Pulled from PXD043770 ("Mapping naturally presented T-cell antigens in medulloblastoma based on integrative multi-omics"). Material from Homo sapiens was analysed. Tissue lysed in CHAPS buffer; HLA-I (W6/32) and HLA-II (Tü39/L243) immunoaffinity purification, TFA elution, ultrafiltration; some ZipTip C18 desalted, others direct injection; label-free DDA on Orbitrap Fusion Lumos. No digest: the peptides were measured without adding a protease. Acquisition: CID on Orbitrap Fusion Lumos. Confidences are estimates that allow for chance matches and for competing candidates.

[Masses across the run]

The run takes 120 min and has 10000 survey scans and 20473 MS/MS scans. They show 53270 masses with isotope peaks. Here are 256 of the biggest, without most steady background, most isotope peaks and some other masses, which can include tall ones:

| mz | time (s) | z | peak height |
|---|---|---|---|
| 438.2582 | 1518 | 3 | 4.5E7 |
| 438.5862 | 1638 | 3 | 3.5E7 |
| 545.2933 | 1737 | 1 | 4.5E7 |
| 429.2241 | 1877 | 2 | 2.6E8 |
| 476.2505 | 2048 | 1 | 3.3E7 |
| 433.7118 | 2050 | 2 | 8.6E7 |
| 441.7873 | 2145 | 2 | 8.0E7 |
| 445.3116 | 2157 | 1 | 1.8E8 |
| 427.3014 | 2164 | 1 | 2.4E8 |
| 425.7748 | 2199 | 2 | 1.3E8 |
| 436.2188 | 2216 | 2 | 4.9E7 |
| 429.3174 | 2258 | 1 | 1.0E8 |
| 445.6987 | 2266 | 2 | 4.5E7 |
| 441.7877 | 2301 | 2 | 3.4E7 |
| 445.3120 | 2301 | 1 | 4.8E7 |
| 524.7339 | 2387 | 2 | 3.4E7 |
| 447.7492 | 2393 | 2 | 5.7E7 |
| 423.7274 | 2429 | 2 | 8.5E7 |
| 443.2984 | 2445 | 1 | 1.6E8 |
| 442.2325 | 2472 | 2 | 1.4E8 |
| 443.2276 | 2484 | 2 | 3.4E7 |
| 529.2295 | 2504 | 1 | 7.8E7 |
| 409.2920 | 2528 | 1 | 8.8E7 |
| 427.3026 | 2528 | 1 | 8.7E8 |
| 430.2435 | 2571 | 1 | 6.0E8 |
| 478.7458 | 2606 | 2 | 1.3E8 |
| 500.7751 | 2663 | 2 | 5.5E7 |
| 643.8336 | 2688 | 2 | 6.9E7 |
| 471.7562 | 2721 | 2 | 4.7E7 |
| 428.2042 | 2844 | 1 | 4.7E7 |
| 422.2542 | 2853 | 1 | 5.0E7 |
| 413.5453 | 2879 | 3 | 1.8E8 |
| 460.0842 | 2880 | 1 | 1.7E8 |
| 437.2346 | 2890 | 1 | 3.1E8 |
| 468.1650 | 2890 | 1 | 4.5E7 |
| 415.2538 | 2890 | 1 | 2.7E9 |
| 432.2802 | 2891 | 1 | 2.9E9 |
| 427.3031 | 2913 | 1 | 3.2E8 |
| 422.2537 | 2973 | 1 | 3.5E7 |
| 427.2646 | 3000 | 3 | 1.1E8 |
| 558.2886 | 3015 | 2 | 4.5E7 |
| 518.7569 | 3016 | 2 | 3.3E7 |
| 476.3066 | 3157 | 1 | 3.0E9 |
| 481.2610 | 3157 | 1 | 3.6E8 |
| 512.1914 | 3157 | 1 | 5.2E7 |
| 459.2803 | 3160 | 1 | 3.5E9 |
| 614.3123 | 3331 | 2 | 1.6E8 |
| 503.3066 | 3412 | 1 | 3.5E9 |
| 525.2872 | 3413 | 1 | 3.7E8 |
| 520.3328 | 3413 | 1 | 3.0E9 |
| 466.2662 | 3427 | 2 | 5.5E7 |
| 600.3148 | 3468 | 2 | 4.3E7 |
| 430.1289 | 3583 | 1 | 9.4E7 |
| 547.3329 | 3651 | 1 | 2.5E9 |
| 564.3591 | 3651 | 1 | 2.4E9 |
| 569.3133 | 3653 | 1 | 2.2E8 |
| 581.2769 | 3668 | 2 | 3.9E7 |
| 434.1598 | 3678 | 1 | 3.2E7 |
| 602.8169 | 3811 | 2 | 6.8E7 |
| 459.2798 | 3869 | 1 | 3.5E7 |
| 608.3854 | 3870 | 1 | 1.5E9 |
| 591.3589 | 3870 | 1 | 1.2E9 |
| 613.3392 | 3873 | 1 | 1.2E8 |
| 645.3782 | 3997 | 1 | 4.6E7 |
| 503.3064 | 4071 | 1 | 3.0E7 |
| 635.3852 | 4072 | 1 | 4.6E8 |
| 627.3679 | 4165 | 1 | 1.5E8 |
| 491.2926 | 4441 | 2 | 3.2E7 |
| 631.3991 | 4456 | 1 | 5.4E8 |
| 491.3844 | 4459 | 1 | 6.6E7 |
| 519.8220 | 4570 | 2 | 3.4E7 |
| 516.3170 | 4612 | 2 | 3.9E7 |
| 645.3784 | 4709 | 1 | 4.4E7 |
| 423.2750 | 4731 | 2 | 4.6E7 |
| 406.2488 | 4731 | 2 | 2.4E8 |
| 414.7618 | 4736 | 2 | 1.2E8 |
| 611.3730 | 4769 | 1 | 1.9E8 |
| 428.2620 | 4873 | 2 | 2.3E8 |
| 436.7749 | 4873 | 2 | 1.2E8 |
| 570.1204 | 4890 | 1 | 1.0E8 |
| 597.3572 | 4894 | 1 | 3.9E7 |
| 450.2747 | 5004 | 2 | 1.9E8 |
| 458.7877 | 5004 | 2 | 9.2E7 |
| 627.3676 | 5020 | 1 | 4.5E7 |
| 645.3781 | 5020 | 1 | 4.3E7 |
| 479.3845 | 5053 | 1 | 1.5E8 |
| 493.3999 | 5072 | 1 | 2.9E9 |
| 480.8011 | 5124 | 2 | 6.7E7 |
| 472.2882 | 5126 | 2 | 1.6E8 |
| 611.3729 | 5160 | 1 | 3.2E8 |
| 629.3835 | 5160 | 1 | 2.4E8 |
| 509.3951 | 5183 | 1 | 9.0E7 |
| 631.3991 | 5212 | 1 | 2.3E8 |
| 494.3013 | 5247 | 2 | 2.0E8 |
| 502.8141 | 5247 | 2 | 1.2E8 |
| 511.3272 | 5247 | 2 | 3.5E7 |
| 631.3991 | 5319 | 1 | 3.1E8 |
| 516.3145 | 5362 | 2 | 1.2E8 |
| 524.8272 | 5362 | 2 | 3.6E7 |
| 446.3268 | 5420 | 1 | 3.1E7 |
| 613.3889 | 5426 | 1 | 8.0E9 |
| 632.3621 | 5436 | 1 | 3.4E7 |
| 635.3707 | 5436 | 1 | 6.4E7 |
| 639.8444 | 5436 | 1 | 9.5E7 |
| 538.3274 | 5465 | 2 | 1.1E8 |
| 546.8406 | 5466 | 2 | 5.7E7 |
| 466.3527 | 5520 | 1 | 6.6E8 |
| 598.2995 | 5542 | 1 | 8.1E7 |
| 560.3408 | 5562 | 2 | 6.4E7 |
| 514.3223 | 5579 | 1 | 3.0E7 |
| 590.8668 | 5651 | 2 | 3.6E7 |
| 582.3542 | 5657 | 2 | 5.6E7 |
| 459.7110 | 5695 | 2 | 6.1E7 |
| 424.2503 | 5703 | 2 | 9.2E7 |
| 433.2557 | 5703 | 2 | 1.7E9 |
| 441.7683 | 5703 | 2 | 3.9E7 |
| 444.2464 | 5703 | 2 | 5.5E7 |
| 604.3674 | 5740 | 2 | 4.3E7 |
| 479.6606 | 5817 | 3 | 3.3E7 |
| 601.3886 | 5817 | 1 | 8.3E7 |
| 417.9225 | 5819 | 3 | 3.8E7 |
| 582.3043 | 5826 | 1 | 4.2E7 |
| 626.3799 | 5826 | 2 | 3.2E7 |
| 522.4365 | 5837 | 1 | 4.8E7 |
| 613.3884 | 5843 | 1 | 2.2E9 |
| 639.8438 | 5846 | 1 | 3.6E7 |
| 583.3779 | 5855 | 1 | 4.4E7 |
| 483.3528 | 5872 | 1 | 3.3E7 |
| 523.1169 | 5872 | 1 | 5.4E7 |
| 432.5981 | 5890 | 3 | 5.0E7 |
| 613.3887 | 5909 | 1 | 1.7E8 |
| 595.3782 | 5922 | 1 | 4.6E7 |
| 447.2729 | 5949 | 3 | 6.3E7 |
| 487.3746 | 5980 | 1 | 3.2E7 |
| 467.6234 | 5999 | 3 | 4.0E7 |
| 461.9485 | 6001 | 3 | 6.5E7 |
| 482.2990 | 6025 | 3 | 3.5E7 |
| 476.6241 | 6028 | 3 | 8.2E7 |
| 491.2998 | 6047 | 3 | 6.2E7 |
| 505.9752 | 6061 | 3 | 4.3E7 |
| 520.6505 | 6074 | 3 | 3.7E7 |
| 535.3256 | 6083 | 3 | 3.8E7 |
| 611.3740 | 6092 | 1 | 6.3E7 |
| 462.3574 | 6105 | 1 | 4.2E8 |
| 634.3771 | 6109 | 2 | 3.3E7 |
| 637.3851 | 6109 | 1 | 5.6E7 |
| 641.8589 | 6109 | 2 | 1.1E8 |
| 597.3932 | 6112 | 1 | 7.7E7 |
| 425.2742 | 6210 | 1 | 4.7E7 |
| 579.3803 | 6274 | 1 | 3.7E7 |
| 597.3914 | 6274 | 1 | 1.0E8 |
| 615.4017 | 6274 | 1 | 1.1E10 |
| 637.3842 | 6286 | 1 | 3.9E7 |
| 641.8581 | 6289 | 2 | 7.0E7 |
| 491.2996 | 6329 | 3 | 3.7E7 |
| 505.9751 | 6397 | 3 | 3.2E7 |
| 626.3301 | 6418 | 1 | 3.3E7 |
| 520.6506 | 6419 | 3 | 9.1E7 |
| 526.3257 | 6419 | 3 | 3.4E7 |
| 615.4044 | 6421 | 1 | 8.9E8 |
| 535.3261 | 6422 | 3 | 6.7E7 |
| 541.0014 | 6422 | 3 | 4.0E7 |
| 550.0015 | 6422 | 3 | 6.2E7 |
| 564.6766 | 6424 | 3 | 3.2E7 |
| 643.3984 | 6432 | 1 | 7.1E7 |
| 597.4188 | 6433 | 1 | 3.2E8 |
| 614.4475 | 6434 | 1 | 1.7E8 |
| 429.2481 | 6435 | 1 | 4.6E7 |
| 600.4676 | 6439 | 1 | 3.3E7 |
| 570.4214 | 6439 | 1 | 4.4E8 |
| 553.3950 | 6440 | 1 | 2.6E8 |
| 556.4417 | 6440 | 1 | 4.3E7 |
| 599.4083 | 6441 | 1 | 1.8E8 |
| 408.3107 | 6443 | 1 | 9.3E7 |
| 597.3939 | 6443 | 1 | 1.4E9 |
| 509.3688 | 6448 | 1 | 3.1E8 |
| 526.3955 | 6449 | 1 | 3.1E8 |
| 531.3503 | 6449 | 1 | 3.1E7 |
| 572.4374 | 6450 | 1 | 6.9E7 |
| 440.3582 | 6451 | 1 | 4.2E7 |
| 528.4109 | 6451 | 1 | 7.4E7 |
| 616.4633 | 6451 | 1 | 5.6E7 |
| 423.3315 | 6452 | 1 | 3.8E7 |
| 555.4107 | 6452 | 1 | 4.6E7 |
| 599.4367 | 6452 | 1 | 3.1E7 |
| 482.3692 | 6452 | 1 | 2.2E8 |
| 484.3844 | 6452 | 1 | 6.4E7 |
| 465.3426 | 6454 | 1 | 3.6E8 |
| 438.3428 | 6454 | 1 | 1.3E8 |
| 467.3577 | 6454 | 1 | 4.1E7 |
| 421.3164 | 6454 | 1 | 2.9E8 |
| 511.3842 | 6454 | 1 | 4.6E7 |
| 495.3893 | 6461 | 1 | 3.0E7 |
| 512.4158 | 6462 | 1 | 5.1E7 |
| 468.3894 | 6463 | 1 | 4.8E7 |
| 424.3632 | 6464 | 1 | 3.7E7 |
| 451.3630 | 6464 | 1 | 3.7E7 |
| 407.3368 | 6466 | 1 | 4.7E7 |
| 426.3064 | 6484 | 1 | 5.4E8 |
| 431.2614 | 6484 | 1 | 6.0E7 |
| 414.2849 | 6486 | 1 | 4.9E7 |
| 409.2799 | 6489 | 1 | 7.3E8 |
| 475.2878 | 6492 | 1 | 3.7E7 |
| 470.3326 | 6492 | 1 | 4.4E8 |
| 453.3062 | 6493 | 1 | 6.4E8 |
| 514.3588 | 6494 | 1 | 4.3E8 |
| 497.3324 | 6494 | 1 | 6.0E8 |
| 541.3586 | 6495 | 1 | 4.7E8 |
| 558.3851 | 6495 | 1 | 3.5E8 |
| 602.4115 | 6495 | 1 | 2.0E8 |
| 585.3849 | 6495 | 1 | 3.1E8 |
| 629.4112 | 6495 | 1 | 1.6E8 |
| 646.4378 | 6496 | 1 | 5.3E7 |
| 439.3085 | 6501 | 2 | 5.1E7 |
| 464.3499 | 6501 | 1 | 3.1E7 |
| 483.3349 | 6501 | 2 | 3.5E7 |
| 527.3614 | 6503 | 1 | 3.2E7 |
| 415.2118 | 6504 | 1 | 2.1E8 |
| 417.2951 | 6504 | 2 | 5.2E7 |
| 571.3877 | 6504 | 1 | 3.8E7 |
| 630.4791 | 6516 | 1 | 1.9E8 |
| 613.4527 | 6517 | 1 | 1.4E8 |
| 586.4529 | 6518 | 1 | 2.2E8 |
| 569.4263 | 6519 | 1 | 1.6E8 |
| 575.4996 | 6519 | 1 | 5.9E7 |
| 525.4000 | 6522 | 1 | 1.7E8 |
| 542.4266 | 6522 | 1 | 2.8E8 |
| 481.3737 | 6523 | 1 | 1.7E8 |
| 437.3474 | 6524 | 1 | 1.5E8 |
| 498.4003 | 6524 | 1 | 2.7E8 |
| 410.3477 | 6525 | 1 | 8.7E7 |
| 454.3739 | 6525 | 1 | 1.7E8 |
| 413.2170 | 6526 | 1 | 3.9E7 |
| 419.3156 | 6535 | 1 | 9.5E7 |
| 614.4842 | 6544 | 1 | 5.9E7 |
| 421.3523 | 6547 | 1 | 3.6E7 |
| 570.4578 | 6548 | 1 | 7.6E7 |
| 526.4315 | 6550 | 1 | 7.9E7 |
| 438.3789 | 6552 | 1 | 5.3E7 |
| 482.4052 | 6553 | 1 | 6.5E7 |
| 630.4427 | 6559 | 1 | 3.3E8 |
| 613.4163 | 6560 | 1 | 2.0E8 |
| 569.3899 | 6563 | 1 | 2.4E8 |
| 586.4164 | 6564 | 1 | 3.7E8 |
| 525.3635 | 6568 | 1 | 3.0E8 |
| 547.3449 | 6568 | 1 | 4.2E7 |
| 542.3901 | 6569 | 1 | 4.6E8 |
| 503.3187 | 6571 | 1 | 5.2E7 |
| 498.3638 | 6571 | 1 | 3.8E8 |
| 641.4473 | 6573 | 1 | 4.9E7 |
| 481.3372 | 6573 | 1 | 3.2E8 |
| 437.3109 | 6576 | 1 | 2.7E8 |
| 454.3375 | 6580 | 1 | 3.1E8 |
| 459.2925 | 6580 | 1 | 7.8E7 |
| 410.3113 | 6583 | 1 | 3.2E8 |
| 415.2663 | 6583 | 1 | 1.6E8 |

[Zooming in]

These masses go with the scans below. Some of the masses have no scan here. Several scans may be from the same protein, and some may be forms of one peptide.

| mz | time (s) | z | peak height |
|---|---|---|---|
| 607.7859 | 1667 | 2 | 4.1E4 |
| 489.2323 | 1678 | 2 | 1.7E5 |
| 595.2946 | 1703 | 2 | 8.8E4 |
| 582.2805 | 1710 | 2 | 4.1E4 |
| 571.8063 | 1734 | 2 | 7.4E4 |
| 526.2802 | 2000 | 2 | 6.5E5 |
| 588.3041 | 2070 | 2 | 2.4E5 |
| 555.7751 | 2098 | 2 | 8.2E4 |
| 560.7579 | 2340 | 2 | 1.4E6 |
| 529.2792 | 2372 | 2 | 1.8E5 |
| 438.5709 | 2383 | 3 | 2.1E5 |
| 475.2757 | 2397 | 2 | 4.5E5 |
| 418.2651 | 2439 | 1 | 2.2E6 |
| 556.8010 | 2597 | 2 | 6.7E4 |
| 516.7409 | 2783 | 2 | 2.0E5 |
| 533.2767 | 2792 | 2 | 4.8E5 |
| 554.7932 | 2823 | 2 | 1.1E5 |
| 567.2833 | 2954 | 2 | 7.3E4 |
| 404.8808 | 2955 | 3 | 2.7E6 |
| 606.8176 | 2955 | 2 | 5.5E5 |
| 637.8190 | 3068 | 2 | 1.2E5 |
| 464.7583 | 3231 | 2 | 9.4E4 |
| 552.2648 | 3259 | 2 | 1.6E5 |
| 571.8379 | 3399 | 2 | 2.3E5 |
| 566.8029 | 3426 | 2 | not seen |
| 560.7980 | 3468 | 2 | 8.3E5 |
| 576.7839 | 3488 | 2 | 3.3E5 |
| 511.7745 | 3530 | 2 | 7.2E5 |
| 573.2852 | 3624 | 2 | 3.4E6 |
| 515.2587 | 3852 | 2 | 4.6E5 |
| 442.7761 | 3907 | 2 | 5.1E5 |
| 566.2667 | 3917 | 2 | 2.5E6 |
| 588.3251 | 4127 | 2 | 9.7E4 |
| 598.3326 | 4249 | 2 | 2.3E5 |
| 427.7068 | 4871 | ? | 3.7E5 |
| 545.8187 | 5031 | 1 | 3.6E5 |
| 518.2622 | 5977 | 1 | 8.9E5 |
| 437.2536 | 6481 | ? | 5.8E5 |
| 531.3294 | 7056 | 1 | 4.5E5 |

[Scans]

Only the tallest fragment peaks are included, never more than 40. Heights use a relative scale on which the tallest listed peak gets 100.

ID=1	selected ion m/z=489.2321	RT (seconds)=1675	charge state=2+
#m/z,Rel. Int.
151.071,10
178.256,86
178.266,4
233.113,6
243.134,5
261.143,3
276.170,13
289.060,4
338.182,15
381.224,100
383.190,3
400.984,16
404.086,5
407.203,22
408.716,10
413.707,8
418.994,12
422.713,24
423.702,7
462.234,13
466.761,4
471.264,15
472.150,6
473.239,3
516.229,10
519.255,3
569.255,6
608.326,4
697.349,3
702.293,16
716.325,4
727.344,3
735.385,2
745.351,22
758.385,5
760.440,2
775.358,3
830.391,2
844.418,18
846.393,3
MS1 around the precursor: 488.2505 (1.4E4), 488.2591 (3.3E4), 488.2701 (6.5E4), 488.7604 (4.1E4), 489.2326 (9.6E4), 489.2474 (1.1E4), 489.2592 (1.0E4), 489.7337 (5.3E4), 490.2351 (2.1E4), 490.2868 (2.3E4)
Peptide matches:
* FKGEGPEVD 0.99
Assignments: y2 = 233.113; b2 = 276.170; int(GPEV) = 383.190; b8-H2O^2 = 413.707; b8^2 = 422.713; b4 = 462.234; y5 = 516.229; b5 = 519.255; y7 = 702.293; b7-H2O = 727.344; b7 = 745.351; y8 = 830.391; b8 = 844.418

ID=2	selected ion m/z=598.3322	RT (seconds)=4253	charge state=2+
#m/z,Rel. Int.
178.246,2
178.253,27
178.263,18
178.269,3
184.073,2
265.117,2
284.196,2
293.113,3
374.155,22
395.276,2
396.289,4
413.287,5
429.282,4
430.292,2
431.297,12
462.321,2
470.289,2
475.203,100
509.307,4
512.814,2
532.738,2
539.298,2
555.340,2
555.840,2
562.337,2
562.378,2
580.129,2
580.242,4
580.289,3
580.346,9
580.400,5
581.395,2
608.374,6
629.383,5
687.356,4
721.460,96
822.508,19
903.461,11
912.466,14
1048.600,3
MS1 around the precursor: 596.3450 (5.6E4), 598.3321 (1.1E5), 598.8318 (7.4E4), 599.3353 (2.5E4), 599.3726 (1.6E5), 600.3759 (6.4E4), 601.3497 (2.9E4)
Peptide matches:
* LGIPQVITPEE 0.99
Assignments: b3 = 284.196; y3 = 374.155; y4 = 475.203; b5 = 509.307; b6 = 608.374; y6 = 687.356; b7 = 721.460; b8 = 822.508; y8 = 912.466; b10 = 1048.600

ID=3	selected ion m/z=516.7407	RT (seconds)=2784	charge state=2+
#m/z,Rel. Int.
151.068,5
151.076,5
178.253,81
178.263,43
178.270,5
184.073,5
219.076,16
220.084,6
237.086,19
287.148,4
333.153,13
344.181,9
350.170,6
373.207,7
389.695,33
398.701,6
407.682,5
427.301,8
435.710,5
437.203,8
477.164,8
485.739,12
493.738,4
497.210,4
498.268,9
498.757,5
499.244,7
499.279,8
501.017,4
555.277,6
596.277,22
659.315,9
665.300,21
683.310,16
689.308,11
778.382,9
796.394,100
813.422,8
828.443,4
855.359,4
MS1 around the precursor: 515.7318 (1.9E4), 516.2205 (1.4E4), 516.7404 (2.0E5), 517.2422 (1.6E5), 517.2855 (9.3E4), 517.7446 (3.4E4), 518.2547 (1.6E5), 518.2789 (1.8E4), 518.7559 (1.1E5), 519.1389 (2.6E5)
Peptide matches: none found

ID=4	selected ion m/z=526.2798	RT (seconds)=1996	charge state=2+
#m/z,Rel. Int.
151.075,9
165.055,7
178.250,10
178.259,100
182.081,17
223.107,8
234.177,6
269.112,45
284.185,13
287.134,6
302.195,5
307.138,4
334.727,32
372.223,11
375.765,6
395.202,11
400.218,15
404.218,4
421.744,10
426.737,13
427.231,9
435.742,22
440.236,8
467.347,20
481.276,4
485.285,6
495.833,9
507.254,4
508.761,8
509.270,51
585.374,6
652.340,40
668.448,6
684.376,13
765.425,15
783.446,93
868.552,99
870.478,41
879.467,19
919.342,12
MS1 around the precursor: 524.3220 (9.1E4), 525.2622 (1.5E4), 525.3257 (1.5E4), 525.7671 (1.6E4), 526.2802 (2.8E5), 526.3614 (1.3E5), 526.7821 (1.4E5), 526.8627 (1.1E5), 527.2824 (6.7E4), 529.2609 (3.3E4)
Peptide matches:
* ATNLQRVSY 0.99
Assignments: y1 = 182.081; y2 = 269.112; b3 = 287.134; a4 = 372.223; b4 = 400.218; b8-H2O^2 = 426.737; b8-NH3^2 = 427.231; b8^2 = 435.742; y7^2 = 440.236; y4-NH3 = 507.254; y5 = 652.340; b6 = 684.376; y6 = 765.425; b7 = 783.446; b8 = 870.478; y7 = 879.467

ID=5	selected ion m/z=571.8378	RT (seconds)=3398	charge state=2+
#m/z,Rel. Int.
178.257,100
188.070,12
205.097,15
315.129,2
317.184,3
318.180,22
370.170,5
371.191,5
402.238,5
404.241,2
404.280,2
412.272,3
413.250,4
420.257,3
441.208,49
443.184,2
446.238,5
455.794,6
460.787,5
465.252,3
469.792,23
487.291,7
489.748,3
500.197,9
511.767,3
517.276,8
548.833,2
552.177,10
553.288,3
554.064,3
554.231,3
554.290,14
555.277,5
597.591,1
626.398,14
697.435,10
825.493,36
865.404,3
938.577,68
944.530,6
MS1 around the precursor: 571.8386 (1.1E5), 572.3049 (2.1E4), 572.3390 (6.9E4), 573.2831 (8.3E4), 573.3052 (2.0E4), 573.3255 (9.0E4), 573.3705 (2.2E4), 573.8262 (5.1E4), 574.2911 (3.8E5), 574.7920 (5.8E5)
Peptide matches:
* VVARTVAQLW 0.99
Assignments: y1 = 205.097; y2 = 318.180; b8-H2O^2 = 404.241; b8^2 = 413.250; y3 = 446.238; b9-H2O^2 = 460.787; b9^2 = 469.792; y4 = 517.276; b6 = 626.398; b7 = 697.435; b8 = 825.493; b9 = 938.577; y8 = 944.530

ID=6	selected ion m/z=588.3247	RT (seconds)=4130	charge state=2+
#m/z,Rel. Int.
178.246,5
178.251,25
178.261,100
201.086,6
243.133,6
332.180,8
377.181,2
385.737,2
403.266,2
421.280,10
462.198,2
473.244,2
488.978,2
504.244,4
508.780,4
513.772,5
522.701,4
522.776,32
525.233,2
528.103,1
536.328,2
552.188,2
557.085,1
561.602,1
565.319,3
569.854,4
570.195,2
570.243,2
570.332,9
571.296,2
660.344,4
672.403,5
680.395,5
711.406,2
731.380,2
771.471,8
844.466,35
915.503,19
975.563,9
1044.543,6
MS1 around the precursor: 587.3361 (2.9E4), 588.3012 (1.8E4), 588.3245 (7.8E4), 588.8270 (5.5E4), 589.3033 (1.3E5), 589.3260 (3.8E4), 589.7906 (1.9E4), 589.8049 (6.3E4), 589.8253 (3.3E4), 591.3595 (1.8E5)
Peptide matches:
* AEGFVRALAEL 0.99
Assignments: b2 = 201.086; y2-H2O = 243.133; y3 = 332.180; b5 = 504.244; b10-H2O^2 = 513.772; b10^2 = 522.776; b6 = 660.344; y6 = 672.403; b7 = 731.380; y7 = 771.471; b8 = 844.466; b9 = 915.503; y9 = 975.563; b10 = 1044.543

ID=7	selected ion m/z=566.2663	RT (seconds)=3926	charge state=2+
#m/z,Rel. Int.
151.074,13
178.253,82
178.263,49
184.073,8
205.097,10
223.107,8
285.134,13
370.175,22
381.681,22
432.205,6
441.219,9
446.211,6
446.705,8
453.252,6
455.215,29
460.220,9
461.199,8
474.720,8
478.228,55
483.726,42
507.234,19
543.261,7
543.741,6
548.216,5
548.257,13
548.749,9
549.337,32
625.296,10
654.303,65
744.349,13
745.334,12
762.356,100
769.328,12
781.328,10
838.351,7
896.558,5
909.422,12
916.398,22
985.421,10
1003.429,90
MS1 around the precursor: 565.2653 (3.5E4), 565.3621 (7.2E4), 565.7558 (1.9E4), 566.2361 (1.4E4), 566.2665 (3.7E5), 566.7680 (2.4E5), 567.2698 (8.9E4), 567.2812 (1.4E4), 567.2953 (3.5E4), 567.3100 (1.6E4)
Peptide matches:
* KSFDFHFGF 0.99
Assignments: y2-H2O = 205.097; y2 = 223.107; int(FH) = 285.134; y3 = 370.175; b6^2 = 381.681; int(FHF) = 432.205; b7-H2O^2 = 446.211; b7-NH3^2 = 446.705; b7^2 = 455.215; b4-H2O = 460.220; b4-NH3 = 461.199; b8-H2O^2 = 474.720; b4 = 478.228; b8^2 = 483.726; y4 = 507.234; b5 = 625.296; y5 = 654.303; b6-H2O = 744.349; b6-NH3 = 745.334; b6 = 762.356; y6 = 769.328; b7 = 909.422; y7 = 916.398; y8-H2O = 985.421; y8 = 1003.429

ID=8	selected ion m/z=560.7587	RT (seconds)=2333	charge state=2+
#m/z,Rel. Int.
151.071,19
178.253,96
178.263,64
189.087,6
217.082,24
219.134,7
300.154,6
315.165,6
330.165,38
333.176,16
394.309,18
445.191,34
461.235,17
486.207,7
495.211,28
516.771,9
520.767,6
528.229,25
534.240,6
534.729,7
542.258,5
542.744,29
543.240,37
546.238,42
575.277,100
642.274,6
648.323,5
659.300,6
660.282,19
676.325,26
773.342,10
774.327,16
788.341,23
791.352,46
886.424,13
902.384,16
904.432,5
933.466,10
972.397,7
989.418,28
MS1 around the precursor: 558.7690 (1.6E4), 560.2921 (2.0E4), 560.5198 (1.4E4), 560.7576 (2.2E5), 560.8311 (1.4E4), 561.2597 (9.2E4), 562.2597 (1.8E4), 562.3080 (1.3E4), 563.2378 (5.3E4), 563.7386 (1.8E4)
Peptide matches:
* SEIDTNQNSL 0.99
Assignments: a2 = 189.087; b2 = 217.082; y2 = 219.134; y3-H2O = 315.165; b3 = 330.165; y3 = 333.176; b4 = 445.191; y4 = 461.235; b5-H2O = 528.229; b5 = 546.238; y5 = 575.277; b6-H2O = 642.274; y6-NH3 = 659.300; b6 = 660.282; y6 = 676.325; y7-H2O = 773.342; y7-NH3 = 774.327; b7 = 788.341; y7 = 791.352; y8-H2O = 886.424; b8 = 902.384; y8 = 904.432; b9-NH3 = 972.397; b9 = 989.418

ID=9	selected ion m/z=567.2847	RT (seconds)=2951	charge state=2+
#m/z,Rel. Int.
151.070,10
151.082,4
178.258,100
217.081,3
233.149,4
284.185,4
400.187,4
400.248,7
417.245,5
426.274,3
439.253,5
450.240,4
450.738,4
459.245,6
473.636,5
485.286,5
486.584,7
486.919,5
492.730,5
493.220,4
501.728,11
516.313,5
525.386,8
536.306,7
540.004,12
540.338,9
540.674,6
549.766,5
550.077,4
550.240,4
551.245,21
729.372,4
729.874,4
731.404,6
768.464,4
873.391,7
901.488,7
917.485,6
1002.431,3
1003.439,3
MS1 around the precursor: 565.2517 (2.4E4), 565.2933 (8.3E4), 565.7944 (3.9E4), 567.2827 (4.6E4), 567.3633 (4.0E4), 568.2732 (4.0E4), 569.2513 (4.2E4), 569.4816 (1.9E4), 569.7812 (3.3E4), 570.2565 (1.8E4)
Peptide matches:
* SEWNTVERL 0.90
Assignments: b2 = 217.081; y3 = 417.245; y7-H2O^2 = 450.240; y7-H2O^2 isotope = 450.738; y7^2 = 459.245; b8-H2O^2 = 492.730; b8-NH3^2 = 493.220; y4 = 516.313; y6 = 731.404; y7 = 917.485

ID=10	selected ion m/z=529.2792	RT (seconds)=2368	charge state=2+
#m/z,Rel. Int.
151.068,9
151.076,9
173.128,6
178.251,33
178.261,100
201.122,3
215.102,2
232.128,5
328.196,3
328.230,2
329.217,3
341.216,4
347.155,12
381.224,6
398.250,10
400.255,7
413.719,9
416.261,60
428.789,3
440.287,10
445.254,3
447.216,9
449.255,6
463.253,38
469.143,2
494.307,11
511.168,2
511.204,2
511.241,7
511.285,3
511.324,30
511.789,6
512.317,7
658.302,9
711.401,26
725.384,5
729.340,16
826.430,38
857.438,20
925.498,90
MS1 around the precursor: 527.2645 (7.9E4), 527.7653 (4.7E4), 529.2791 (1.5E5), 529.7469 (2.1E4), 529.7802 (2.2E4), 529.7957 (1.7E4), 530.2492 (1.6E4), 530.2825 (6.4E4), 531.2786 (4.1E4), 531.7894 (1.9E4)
Peptide matches:
* SLKAPDVDVN 0.99
Assignments: a2 = 173.128; b2 = 201.122; y2-NH3 = 215.102; y2 = 232.128; b3 = 329.217; y3 = 347.155; b4 = 400.255; b8^2 = 413.719; b9^2 = 463.253; y6 = 658.302; b7 = 711.401; y7 = 729.340; b8 = 826.430; y8 = 857.438; b9 = 925.498

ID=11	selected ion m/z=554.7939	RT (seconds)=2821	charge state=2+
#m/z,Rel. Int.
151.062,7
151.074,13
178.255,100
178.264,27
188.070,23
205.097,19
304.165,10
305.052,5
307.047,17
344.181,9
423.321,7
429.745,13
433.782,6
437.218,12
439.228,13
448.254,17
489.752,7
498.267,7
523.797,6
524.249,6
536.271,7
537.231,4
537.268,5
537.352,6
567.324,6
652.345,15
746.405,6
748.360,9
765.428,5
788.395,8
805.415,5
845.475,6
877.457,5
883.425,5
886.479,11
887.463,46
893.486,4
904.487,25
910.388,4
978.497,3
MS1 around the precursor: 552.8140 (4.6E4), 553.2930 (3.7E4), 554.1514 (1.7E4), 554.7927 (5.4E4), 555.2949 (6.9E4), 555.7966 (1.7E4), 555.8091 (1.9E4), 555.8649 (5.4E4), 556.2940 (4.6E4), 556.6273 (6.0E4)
Peptide matches:
* QSQIKGYVW 0.99
Assignments: y1 = 205.097; y2 = 304.165; b4-H2O = 439.228; int(KGYV) = 448.254; y4 = 524.249; b5-H2O = 567.324; y5 = 652.345; y6 = 765.428; b7-NH3 = 788.395; b7 = 805.415; b8-H2O = 886.479; b8-NH3 = 887.463; y7 = 893.486; b8 = 904.487

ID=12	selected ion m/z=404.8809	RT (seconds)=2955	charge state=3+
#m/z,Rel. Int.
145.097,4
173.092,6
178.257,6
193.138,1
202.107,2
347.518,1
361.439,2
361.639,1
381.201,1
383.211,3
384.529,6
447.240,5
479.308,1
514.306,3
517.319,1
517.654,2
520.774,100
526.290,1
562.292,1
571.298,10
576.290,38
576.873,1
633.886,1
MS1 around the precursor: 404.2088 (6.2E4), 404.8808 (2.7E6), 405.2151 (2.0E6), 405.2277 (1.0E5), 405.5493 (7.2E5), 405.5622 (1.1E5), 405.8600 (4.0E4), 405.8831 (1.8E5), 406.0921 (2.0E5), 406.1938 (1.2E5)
Peptide matches:
* ATFQFRTRW 0.99
Assignments: a2 = 145.097; b2 = 173.092; y7^3 = 347.518; y8^3 = 381.201; y5^2 = 383.211; y6^2 = 447.240; y7^2 = 520.774; y8-H2O^2 = 562.292; y8^2 = 571.298

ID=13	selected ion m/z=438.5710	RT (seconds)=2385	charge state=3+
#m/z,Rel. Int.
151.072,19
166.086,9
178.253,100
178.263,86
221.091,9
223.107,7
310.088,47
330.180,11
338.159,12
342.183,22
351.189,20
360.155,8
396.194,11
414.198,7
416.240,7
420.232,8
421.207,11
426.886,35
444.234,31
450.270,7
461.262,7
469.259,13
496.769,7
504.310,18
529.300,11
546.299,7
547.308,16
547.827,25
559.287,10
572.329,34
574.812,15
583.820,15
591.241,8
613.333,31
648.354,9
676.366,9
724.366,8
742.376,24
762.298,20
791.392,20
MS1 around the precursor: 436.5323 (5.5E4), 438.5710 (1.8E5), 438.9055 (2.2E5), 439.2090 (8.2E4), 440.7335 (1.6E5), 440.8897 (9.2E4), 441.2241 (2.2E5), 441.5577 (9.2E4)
Peptide matches:
* RTWKEYKVGF 0.99
Assignments: y1 = 166.086; y2 = 223.107; b5-H2O^2 = 342.183; b5^2 = 351.189; a3 = 416.240; int(KEY) = 421.207; b3 = 444.234; y4 = 450.270; b7^2 = 496.769; b8^2 = 546.299; b4 = 572.329; b9^2 = 574.812; y5 = 613.333; y6-H2O = 724.366; y6 = 742.376

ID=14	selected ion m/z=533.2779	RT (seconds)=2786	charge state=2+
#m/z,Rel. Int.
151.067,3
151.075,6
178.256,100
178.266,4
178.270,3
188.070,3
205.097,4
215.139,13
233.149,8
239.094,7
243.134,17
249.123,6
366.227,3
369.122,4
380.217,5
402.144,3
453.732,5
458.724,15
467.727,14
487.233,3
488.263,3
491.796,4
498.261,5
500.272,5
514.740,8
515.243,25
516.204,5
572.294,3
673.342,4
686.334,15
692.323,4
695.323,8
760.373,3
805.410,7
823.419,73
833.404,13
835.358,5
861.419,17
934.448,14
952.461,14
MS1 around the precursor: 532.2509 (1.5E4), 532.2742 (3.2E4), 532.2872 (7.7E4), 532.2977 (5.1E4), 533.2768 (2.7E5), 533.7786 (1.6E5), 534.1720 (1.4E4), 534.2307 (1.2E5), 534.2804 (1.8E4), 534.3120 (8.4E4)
Peptide matches:
* IEKEGEFTL 0.99
Assignments: a2 = 215.139; y2 = 233.149; b2 = 243.134; int(FT) = 249.123; y3 = 380.217; b8-H2O^2 = 458.724; b8^2 = 467.727; b4 = 500.272; b6 = 686.334; y6 = 695.323; y7-H2O = 805.410; y7 = 823.419; b7 = 833.404; b8 = 934.448; y8 = 952.461

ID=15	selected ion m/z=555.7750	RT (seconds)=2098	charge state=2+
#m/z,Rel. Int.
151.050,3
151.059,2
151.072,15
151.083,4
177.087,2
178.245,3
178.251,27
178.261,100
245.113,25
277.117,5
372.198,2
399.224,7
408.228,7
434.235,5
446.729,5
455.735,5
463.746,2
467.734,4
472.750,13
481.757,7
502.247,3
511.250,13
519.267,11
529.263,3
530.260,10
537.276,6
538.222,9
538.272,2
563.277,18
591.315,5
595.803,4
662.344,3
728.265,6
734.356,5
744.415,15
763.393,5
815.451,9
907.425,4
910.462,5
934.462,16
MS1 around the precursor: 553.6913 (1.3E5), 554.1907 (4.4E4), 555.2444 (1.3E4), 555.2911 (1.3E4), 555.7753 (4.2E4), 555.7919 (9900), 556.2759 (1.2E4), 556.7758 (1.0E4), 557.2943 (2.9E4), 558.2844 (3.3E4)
Peptide matches:
* AEFTVETRSA 0.99
Assignments: y2 = 177.087; y4 = 434.235; y8-H2O^2 = 446.729; y8^2 = 455.735; b8^2 = 467.734; b9-H2O^2 = 502.247; b9^2 = 511.250; b5-H2O = 530.260; y5 = 563.277; y6 = 662.344; y7 = 763.393; y8 = 910.462; b8 = 934.462
Probably mixed in: SQRFPKAEF/2 at m/z 555.29, with b3 = 372.198; b4 = 519.267; y5 = 591.315; b6 = 744.415; b7 = 815.451

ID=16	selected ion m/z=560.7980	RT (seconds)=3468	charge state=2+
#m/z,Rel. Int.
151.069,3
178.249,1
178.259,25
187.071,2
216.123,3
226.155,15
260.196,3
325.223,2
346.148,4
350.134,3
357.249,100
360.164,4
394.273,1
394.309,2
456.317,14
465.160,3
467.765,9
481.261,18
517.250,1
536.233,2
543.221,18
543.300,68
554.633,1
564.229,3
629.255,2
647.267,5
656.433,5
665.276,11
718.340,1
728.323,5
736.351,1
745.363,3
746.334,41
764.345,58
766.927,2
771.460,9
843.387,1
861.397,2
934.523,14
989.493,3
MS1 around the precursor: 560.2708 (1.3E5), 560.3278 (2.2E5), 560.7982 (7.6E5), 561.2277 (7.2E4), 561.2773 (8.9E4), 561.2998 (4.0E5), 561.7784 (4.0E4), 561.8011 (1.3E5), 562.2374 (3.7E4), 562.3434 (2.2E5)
Peptide matches:
* GEYDVTVPKL 0.99
Assignments: b2 = 187.071; int(PK) = 226.155; y2 = 260.196; int(VPK) = 325.223; b3 = 350.134; y3 = 357.249; y4 = 456.317; b4 = 465.160; y8^2 = 467.765; a5 = 536.233; b5 = 564.229; b6-H2O = 647.267; y6 = 656.433; b6 = 665.276; a7 = 736.351; b7-H2O = 746.334; b7 = 764.345; y7 = 771.460; b8-H2O = 843.387; b8 = 861.397; y8 = 934.523; b9 = 989.493

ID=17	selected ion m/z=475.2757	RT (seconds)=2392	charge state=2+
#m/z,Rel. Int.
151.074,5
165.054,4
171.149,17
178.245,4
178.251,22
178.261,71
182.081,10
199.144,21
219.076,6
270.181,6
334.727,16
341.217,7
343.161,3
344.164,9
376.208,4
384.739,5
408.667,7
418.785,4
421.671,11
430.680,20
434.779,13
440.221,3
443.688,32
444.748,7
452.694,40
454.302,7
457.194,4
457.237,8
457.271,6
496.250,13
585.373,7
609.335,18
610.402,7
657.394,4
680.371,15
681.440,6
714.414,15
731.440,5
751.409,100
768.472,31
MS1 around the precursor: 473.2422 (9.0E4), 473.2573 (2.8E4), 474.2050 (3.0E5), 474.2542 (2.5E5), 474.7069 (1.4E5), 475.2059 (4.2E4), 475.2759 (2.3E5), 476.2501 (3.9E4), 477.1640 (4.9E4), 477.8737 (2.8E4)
Peptide matches:
* VVAALRASY 0.99
Assignments: a2 = 171.149; y1 = 182.081; b2 = 199.144; b3 = 270.181; b4 = 341.217; y7^2 = 376.208; b8^2 = 384.739; b5 = 454.302; y4 = 496.250; y5 = 609.335; b6 = 610.402; y6 = 680.371; b7 = 681.440; y7 = 751.409; b8 = 768.472

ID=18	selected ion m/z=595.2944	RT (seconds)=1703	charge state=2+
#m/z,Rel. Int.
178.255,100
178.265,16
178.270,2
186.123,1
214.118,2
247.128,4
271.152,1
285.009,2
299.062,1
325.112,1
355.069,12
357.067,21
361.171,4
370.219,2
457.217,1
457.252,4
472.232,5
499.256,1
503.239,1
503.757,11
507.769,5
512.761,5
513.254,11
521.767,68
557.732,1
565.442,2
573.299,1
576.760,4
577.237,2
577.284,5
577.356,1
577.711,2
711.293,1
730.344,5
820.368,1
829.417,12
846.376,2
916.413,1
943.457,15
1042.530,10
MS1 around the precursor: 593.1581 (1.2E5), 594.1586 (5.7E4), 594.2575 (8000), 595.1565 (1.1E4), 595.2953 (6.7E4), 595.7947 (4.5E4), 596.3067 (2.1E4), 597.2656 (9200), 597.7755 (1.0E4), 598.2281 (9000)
Peptide matches:
* RNVSTGDVNVE 0.99
Assignments: int(NV-CO) = 186.123; int(NV) = 214.118; y2 = 247.128; b2 = 271.152; y3 = 361.171; b3 = 370.219; b4 = 457.252; b9^2 = 472.232; b10-H2O^2 = 512.761; b10-NH3^2 = 513.254; b10^2 = 521.767; b7 = 730.344; y8 = 820.368; b8 = 829.417; b9 = 943.457; b10 = 1042.530

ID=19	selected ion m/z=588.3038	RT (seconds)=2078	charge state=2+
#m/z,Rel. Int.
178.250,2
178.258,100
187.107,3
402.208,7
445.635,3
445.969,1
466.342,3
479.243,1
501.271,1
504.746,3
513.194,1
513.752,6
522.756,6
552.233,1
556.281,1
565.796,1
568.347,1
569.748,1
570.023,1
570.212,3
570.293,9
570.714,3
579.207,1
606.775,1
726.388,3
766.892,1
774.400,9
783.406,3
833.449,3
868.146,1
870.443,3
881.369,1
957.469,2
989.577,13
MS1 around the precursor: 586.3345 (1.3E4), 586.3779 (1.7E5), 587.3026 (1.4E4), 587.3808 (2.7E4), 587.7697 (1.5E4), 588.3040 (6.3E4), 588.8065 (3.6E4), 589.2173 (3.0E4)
Peptide matches:
* SSARPGGLGSSSL 0.99
Assignments: b4 = 402.208; b11^2 = 479.243; y11^2 = 501.271; b12-H2O^2 = 513.752; b12^2 = 522.756; b6 = 556.281; b8 = 726.388; y9 = 774.400; b9 = 783.406; b10 = 870.443; b11 = 957.469

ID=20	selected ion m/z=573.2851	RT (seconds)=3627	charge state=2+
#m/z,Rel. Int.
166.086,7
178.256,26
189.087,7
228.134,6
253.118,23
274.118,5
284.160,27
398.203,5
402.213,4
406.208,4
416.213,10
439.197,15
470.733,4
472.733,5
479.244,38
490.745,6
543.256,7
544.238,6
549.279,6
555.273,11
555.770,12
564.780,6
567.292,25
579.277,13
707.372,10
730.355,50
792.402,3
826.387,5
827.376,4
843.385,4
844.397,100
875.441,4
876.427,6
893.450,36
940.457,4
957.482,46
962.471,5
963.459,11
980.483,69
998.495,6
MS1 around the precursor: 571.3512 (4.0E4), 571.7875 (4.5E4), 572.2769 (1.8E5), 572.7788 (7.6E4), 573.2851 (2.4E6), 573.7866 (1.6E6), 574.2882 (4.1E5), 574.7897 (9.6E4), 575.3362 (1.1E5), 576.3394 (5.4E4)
Peptide matches:
* STINYKWSF 0.99
Assignments: y1 = 166.086; b2 = 189.087; int(IN) = 228.134; y2 = 253.118; int(WS) = 274.118; b3-H2O = 284.160; b4-H2O = 398.203; int(KWS) = 402.213; int(NYK) = 406.208; b4 = 416.213; y3 = 439.197; y7-NH3^2 = 470.733; y7^2 = 479.244; b8^2 = 490.745; y4-H2O = 549.279; y4 = 567.292; b5 = 579.277; b6 = 707.372; y5 = 730.355; y6-H2O = 826.387; y6-NH3 = 827.376; y6 = 844.397; b7-H2O = 875.441; b7-NH3 = 876.427; b7 = 893.450; y7-NH3 = 940.457; y7 = 957.482; b8-H2O = 962.471; b8-NH3 = 963.459; b8 = 980.483

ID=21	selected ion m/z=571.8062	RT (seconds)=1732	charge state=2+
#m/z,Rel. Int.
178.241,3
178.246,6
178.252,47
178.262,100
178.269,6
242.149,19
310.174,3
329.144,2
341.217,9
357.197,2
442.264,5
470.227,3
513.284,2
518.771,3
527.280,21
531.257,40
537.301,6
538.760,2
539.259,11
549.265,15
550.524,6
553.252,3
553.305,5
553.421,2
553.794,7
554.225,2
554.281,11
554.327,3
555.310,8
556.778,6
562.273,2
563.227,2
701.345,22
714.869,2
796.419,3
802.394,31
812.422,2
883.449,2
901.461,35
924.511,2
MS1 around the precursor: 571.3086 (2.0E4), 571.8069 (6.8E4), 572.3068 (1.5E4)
Peptide matches:
* IQVTPQEKEA 0.99
Assignments: b2 = 242.149; b3 = 341.217; b4 = 442.264; b9-NH3^2 = 518.771; b9^2 = 527.280; y6 = 701.345; b7 = 796.419; y7 = 802.394; y8-H2O = 883.449; y8 = 901.461; b8 = 924.511

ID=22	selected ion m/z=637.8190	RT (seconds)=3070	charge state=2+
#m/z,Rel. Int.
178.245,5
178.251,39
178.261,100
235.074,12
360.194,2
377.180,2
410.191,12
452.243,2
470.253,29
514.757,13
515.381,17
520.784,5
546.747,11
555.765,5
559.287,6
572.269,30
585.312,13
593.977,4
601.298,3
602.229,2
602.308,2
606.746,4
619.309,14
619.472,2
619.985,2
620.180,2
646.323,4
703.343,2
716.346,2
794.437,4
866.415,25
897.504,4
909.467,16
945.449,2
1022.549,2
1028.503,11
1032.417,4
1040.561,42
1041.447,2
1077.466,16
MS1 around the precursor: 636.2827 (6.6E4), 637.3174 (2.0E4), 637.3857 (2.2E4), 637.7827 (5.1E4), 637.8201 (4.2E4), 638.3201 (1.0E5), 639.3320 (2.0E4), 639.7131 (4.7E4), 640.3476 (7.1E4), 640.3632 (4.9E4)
Peptide matches:
* SM[+15.9949]PKVSGPDLDL 0.99
Assignments: b2 = 235.074; b10^2 = 514.757; y10^2 = 520.784; b5 = 559.287; b11^2 = 572.269; b6 = 646.323; b7 = 703.343; y7 = 716.346; y10-H2O = 1022.549; b10 = 1028.503; y10 = 1040.561

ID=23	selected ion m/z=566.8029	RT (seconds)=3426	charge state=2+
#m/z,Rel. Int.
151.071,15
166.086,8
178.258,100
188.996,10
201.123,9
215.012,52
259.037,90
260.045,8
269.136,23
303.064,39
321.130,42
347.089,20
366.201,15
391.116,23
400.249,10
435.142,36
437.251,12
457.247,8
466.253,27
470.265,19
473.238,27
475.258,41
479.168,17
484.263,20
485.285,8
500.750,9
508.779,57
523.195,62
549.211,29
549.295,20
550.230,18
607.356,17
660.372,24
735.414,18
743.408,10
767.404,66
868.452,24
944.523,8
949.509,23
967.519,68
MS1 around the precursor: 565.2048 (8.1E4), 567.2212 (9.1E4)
Peptide matches:
* STSGIHAITVF 0.90
Assignments: y1 = 166.086; y3 = 366.201; b10-H2O^2 = 475.258; b10^2 = 484.263; b8 = 767.404; b9 = 868.452; y9 = 944.523; b10-H2O = 949.509; b10 = 967.519

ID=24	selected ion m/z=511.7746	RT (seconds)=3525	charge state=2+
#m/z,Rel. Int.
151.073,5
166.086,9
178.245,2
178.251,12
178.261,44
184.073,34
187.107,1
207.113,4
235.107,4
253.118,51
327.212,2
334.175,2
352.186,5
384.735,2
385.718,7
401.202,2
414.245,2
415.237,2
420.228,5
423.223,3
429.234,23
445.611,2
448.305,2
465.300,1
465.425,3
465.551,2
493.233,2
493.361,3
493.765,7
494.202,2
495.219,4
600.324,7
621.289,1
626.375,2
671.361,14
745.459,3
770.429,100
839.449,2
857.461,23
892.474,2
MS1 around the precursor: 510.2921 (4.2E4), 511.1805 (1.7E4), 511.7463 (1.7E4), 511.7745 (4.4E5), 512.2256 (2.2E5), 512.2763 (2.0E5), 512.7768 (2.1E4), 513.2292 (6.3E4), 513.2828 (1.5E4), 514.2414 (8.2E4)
Peptide matches:
* RVASWAVSF 0.99
Assignments: y1 = 166.086; int(VS) = 187.107; y2-H2O = 235.107; y2 = 253.118; b3 = 327.212; y3-H2O = 334.175; y3 = 352.186; b7^2 = 385.718; b4 = 414.245; b8-H2O^2 = 420.228; y4 = 423.223; b8^2 = 429.234; b5 = 600.324; b6 = 671.361; b7 = 770.429; b8-H2O = 839.449; b8 = 857.461

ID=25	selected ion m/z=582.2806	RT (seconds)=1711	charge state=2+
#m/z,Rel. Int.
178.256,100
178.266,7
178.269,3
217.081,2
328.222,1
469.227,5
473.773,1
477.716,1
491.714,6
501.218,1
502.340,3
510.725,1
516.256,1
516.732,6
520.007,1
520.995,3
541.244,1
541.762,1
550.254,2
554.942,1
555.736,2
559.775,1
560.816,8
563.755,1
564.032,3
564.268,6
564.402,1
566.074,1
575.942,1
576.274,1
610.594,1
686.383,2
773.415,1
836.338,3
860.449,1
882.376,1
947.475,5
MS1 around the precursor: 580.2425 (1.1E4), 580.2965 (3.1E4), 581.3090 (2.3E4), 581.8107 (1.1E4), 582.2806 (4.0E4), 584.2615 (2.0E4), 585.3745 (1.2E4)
Peptide matches:
* SESSSSDRPVL 0.90
Assignments: b2 = 217.081; y3 = 328.222; b10^2 = 516.732; y6 = 686.383; y7 = 773.415; b8 = 836.338; y8 = 860.449; y9 = 947.475

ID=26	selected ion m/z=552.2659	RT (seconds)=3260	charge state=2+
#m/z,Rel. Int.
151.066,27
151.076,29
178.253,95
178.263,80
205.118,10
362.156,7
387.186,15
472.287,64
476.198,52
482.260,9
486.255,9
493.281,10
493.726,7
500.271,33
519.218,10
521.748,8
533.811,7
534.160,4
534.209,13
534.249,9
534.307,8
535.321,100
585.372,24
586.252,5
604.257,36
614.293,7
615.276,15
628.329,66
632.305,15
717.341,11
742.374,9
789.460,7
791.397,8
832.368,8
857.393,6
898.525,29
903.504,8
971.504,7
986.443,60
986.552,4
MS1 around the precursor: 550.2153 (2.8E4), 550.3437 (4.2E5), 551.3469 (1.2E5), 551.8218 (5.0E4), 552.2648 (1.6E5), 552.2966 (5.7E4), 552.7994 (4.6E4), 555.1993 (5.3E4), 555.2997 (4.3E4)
Peptide matches:
* SLADLQNDEV 0.99
Assignments: y3 = 362.156; b4 = 387.186; y4 = 476.198; b5-H2O = 482.260; b5 = 500.271; y5-H2O = 586.252; y5 = 604.257; b6 = 628.329; y6 = 717.341; b7 = 742.374; y7 = 832.368; b8 = 857.393; b9 = 986.443

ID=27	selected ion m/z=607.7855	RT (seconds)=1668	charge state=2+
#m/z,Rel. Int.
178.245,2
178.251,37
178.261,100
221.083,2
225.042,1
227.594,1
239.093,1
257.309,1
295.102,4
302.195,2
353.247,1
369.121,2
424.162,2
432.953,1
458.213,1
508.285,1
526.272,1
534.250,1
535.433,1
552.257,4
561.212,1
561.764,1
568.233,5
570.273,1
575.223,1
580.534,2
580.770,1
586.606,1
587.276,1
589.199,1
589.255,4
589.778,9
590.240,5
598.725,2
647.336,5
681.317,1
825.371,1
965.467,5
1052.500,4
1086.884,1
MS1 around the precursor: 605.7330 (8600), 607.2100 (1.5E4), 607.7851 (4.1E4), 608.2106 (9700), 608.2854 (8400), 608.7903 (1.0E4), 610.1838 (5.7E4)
Peptide matches:
* SSSKGSLGGGFSSG 0.90
Assignments: b6 = 534.250; y7 = 568.233; b13^2 = 570.273; b7 = 647.336; y8 = 681.317; y10 = 825.371; b11 = 965.467; b12 = 1052.500

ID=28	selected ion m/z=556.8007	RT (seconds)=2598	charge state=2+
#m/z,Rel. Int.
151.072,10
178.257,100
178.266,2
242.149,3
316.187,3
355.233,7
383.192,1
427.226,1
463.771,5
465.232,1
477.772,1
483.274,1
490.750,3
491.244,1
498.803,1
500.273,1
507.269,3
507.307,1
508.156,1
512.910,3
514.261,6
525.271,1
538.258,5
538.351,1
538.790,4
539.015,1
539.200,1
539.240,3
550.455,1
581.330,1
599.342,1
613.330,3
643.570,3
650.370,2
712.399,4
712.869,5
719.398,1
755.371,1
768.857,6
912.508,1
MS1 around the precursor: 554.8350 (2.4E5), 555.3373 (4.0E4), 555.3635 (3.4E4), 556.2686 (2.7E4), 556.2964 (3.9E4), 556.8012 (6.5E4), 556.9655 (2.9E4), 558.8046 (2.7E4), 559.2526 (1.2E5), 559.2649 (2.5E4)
Peptide matches:
* AETVVVSAHSL 0.90
Assignments: b4-H2O = 383.192; y4 = 427.226; b10^2 = 491.244; b5 = 500.273; y5 = 514.261; b6-H2O = 581.330; b6 = 599.342; y6 = 613.330; y7 = 712.399; y9 = 912.508

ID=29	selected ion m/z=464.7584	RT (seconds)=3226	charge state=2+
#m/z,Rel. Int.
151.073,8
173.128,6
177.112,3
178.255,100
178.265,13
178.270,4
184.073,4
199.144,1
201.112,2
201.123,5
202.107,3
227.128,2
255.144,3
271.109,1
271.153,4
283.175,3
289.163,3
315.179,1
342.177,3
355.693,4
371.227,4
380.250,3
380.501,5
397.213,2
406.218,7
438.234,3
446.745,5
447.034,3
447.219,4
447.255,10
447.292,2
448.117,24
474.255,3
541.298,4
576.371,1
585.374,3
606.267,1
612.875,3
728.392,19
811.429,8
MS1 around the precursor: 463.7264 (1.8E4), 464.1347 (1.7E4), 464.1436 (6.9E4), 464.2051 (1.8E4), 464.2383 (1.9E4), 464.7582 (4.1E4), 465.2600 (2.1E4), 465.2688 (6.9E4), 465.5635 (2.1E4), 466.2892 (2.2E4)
Peptide matches:
* SLSSVLSHV 0.99
Assignments: a2 = 173.128; b2 = 201.123; y2 = 255.144; y3 = 342.177; y7-H2O^2 = 355.693; b8-H2O^2 = 397.213; b8^2 = 406.218; b5 = 474.255; y7 = 728.392; b8 = 811.429

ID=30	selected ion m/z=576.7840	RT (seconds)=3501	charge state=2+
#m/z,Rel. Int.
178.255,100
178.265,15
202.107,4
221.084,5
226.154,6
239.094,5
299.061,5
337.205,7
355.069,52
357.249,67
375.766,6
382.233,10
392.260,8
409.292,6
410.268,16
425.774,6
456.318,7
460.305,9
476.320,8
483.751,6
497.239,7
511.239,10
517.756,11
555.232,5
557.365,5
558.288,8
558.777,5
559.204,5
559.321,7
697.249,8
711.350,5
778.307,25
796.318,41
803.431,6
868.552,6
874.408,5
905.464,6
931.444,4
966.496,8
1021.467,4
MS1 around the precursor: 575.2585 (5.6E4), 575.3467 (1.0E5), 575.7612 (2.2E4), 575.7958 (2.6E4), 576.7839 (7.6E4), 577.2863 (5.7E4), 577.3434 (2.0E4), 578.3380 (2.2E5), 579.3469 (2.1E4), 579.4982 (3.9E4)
Peptide matches:
* GEYDMTVPKL 0.99
Assignments: y3 = 357.249; y4 = 456.318; y8^2 = 483.751; b9^2 = 511.239; y5 = 557.365; b6 = 697.249; b7-H2O = 778.307; b7 = 796.318; y7 = 803.431; y8 = 966.496; b9 = 1021.467

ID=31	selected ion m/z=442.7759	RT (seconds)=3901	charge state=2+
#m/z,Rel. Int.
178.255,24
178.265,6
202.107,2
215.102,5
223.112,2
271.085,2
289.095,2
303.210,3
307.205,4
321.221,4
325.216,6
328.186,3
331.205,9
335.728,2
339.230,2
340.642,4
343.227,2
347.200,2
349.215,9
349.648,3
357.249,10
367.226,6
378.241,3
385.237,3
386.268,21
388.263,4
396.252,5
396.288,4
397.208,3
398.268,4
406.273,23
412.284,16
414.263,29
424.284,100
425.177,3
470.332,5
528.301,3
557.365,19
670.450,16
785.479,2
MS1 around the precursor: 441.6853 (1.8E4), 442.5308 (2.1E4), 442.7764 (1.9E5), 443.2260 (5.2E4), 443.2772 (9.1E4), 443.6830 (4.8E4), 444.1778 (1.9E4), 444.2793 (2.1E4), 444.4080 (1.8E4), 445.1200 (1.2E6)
Peptide matches:
* VDISLPKL 0.99
Assignments: b2 = 215.102; b3 = 328.186; y6^2 = 335.728; y3 = 357.249; b4-H2O = 397.208; y4 = 470.332; b5 = 528.301; y5 = 557.365; y6 = 670.450; y7 = 785.479

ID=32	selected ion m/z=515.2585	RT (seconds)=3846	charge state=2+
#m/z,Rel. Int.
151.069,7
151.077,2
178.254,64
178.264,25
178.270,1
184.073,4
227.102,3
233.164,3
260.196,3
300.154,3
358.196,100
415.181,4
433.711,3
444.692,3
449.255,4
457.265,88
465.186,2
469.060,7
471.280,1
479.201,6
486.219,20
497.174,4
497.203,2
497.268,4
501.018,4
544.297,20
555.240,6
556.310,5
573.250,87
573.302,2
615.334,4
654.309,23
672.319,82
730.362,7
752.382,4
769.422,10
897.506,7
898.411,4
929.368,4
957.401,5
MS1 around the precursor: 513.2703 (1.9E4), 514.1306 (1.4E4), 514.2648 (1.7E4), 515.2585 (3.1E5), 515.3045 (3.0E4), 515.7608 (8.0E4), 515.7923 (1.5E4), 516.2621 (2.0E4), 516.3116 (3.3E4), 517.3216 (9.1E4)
Peptide matches:
* GEIDASVPEL 0.99
Assignments: int(PE) = 227.102; b3 = 300.154; y3 = 358.196; b4 = 415.181; y4 = 457.265; b5 = 486.219; y5 = 544.297; b6-H2O = 555.240; b6 = 573.250; y6 = 615.334; b7-H2O = 654.309; b7 = 672.319; y7 = 730.362; b9 = 898.411

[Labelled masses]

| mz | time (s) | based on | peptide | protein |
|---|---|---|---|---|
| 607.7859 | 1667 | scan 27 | SSSKGSLGGGFSSG | KRT10 (or a close relative), a contaminant |
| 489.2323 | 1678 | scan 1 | FKGEGPEVD | AHNAK |
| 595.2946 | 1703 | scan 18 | RNVSTGDVNVE | KRT10 (or a close relative), a contaminant |
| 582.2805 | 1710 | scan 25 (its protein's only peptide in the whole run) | SESSSSDRPVL | MCC (rests on one peptide) |
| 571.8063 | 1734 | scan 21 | IQVTPQEKEA | RAD23A (or a close relative) |
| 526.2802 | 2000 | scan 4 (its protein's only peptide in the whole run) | ATNLQRVSY | DDX42 (rests on one peptide) |
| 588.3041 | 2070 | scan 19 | SSARPGGLGSSSL | KRT7 (or a close relative) |
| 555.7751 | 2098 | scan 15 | AEFTVETRSA | FLNA |
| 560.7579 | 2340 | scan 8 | SEIDTNQNSL | DAB2 |
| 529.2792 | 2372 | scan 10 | SLKAPDVDVN | AHNAK |
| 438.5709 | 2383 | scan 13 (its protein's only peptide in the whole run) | RTWKEYKVGF | ANGPT2 (rests on one peptide) |
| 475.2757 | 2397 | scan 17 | VVAALRASY | RAD23A |
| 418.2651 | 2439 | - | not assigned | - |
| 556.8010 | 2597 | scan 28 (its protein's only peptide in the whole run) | AETVVVSAHSL | WNK1 (rests on one peptide) |
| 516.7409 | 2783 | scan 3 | not assigned | - |
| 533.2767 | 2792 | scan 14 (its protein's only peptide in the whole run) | IEKEGEFTL | NSMCE1 (rests on one peptide) |
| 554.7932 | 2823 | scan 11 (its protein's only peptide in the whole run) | QSQIKGYVW | PSENEN (rests on one peptide) |
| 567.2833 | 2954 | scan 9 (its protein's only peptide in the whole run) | SEWNTVERL | PES1 (rests on one peptide) |
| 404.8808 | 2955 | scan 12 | ATFQFRTRW | PIGT |
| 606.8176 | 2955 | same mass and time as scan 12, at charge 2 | ATFQFRTRW | PIGT |
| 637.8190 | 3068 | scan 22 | SM[+15.9949]PKVSGPDLDL | AHNAK |
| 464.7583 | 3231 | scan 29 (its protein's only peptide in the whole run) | SLSSVLSHV | DHRS1 (rests on one peptide) |
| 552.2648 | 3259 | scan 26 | SLADLQNDEV | RPS3A |
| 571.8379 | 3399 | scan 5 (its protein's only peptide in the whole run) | VVARTVAQLW | OSGEP (rests on one peptide) |
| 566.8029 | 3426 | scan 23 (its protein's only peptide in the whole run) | STSGIHAITVF | TMC6 (rests on one peptide) |
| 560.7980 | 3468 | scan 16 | GEYDVTVPKL | AHNAK |
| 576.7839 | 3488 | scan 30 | GEYDMTVPKL | AHNAK |
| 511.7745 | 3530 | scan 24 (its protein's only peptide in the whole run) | RVASWAVSF | RGS12 (rests on one peptide) |
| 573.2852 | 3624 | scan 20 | STINYKWSF | GPNMB |
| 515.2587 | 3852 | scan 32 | GEIDASVPEL | AHNAK |
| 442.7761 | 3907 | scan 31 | VDISLPKL | AHNAK |
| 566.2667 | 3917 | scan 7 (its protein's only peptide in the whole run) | KSFDFHFGF | UNC119 (rests on one peptide) |
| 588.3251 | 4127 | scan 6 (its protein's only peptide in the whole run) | AEGFVRALAEL | JUN (rests on one peptide) |
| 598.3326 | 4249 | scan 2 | LGIPQVITPEE | FLNA |
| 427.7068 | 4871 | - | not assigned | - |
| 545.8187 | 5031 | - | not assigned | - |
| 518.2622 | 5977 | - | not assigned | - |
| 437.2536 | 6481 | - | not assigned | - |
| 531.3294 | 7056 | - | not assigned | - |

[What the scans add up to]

- Scans 1, 10, 16, 22, 30, 31 and 32: 7 peptides of Neuroblast differentiation-associated protein AHNAK (AHNAK, Q09666). These scans cover residues 713-722, 962-971, 1395-1403, 1797-1806, 3561-3568, 5054-5063 and 5293-5304 of its 5890 residues.
- Scans 2 and 15: 2 peptides of Filamin-A (FLNA, P21333). These scans cover residues 236-246 and 302-311 of its 2647 residues.
- Scans 17 and 21: 2 peptides of UV excision repair protein RAD23 homolog A (RAD23A, P54725). These scans cover residues 180-188 and 314-323 of its 363 residues. 1 of the peptides could also come from a close relative.
- Scans 18 and 27: 2 peptides of Keratin, type I cytoskeletal 10 (KRT10, P13645), a common contaminant. These scans cover residues 37-50 and 295-305 of its 584 residues.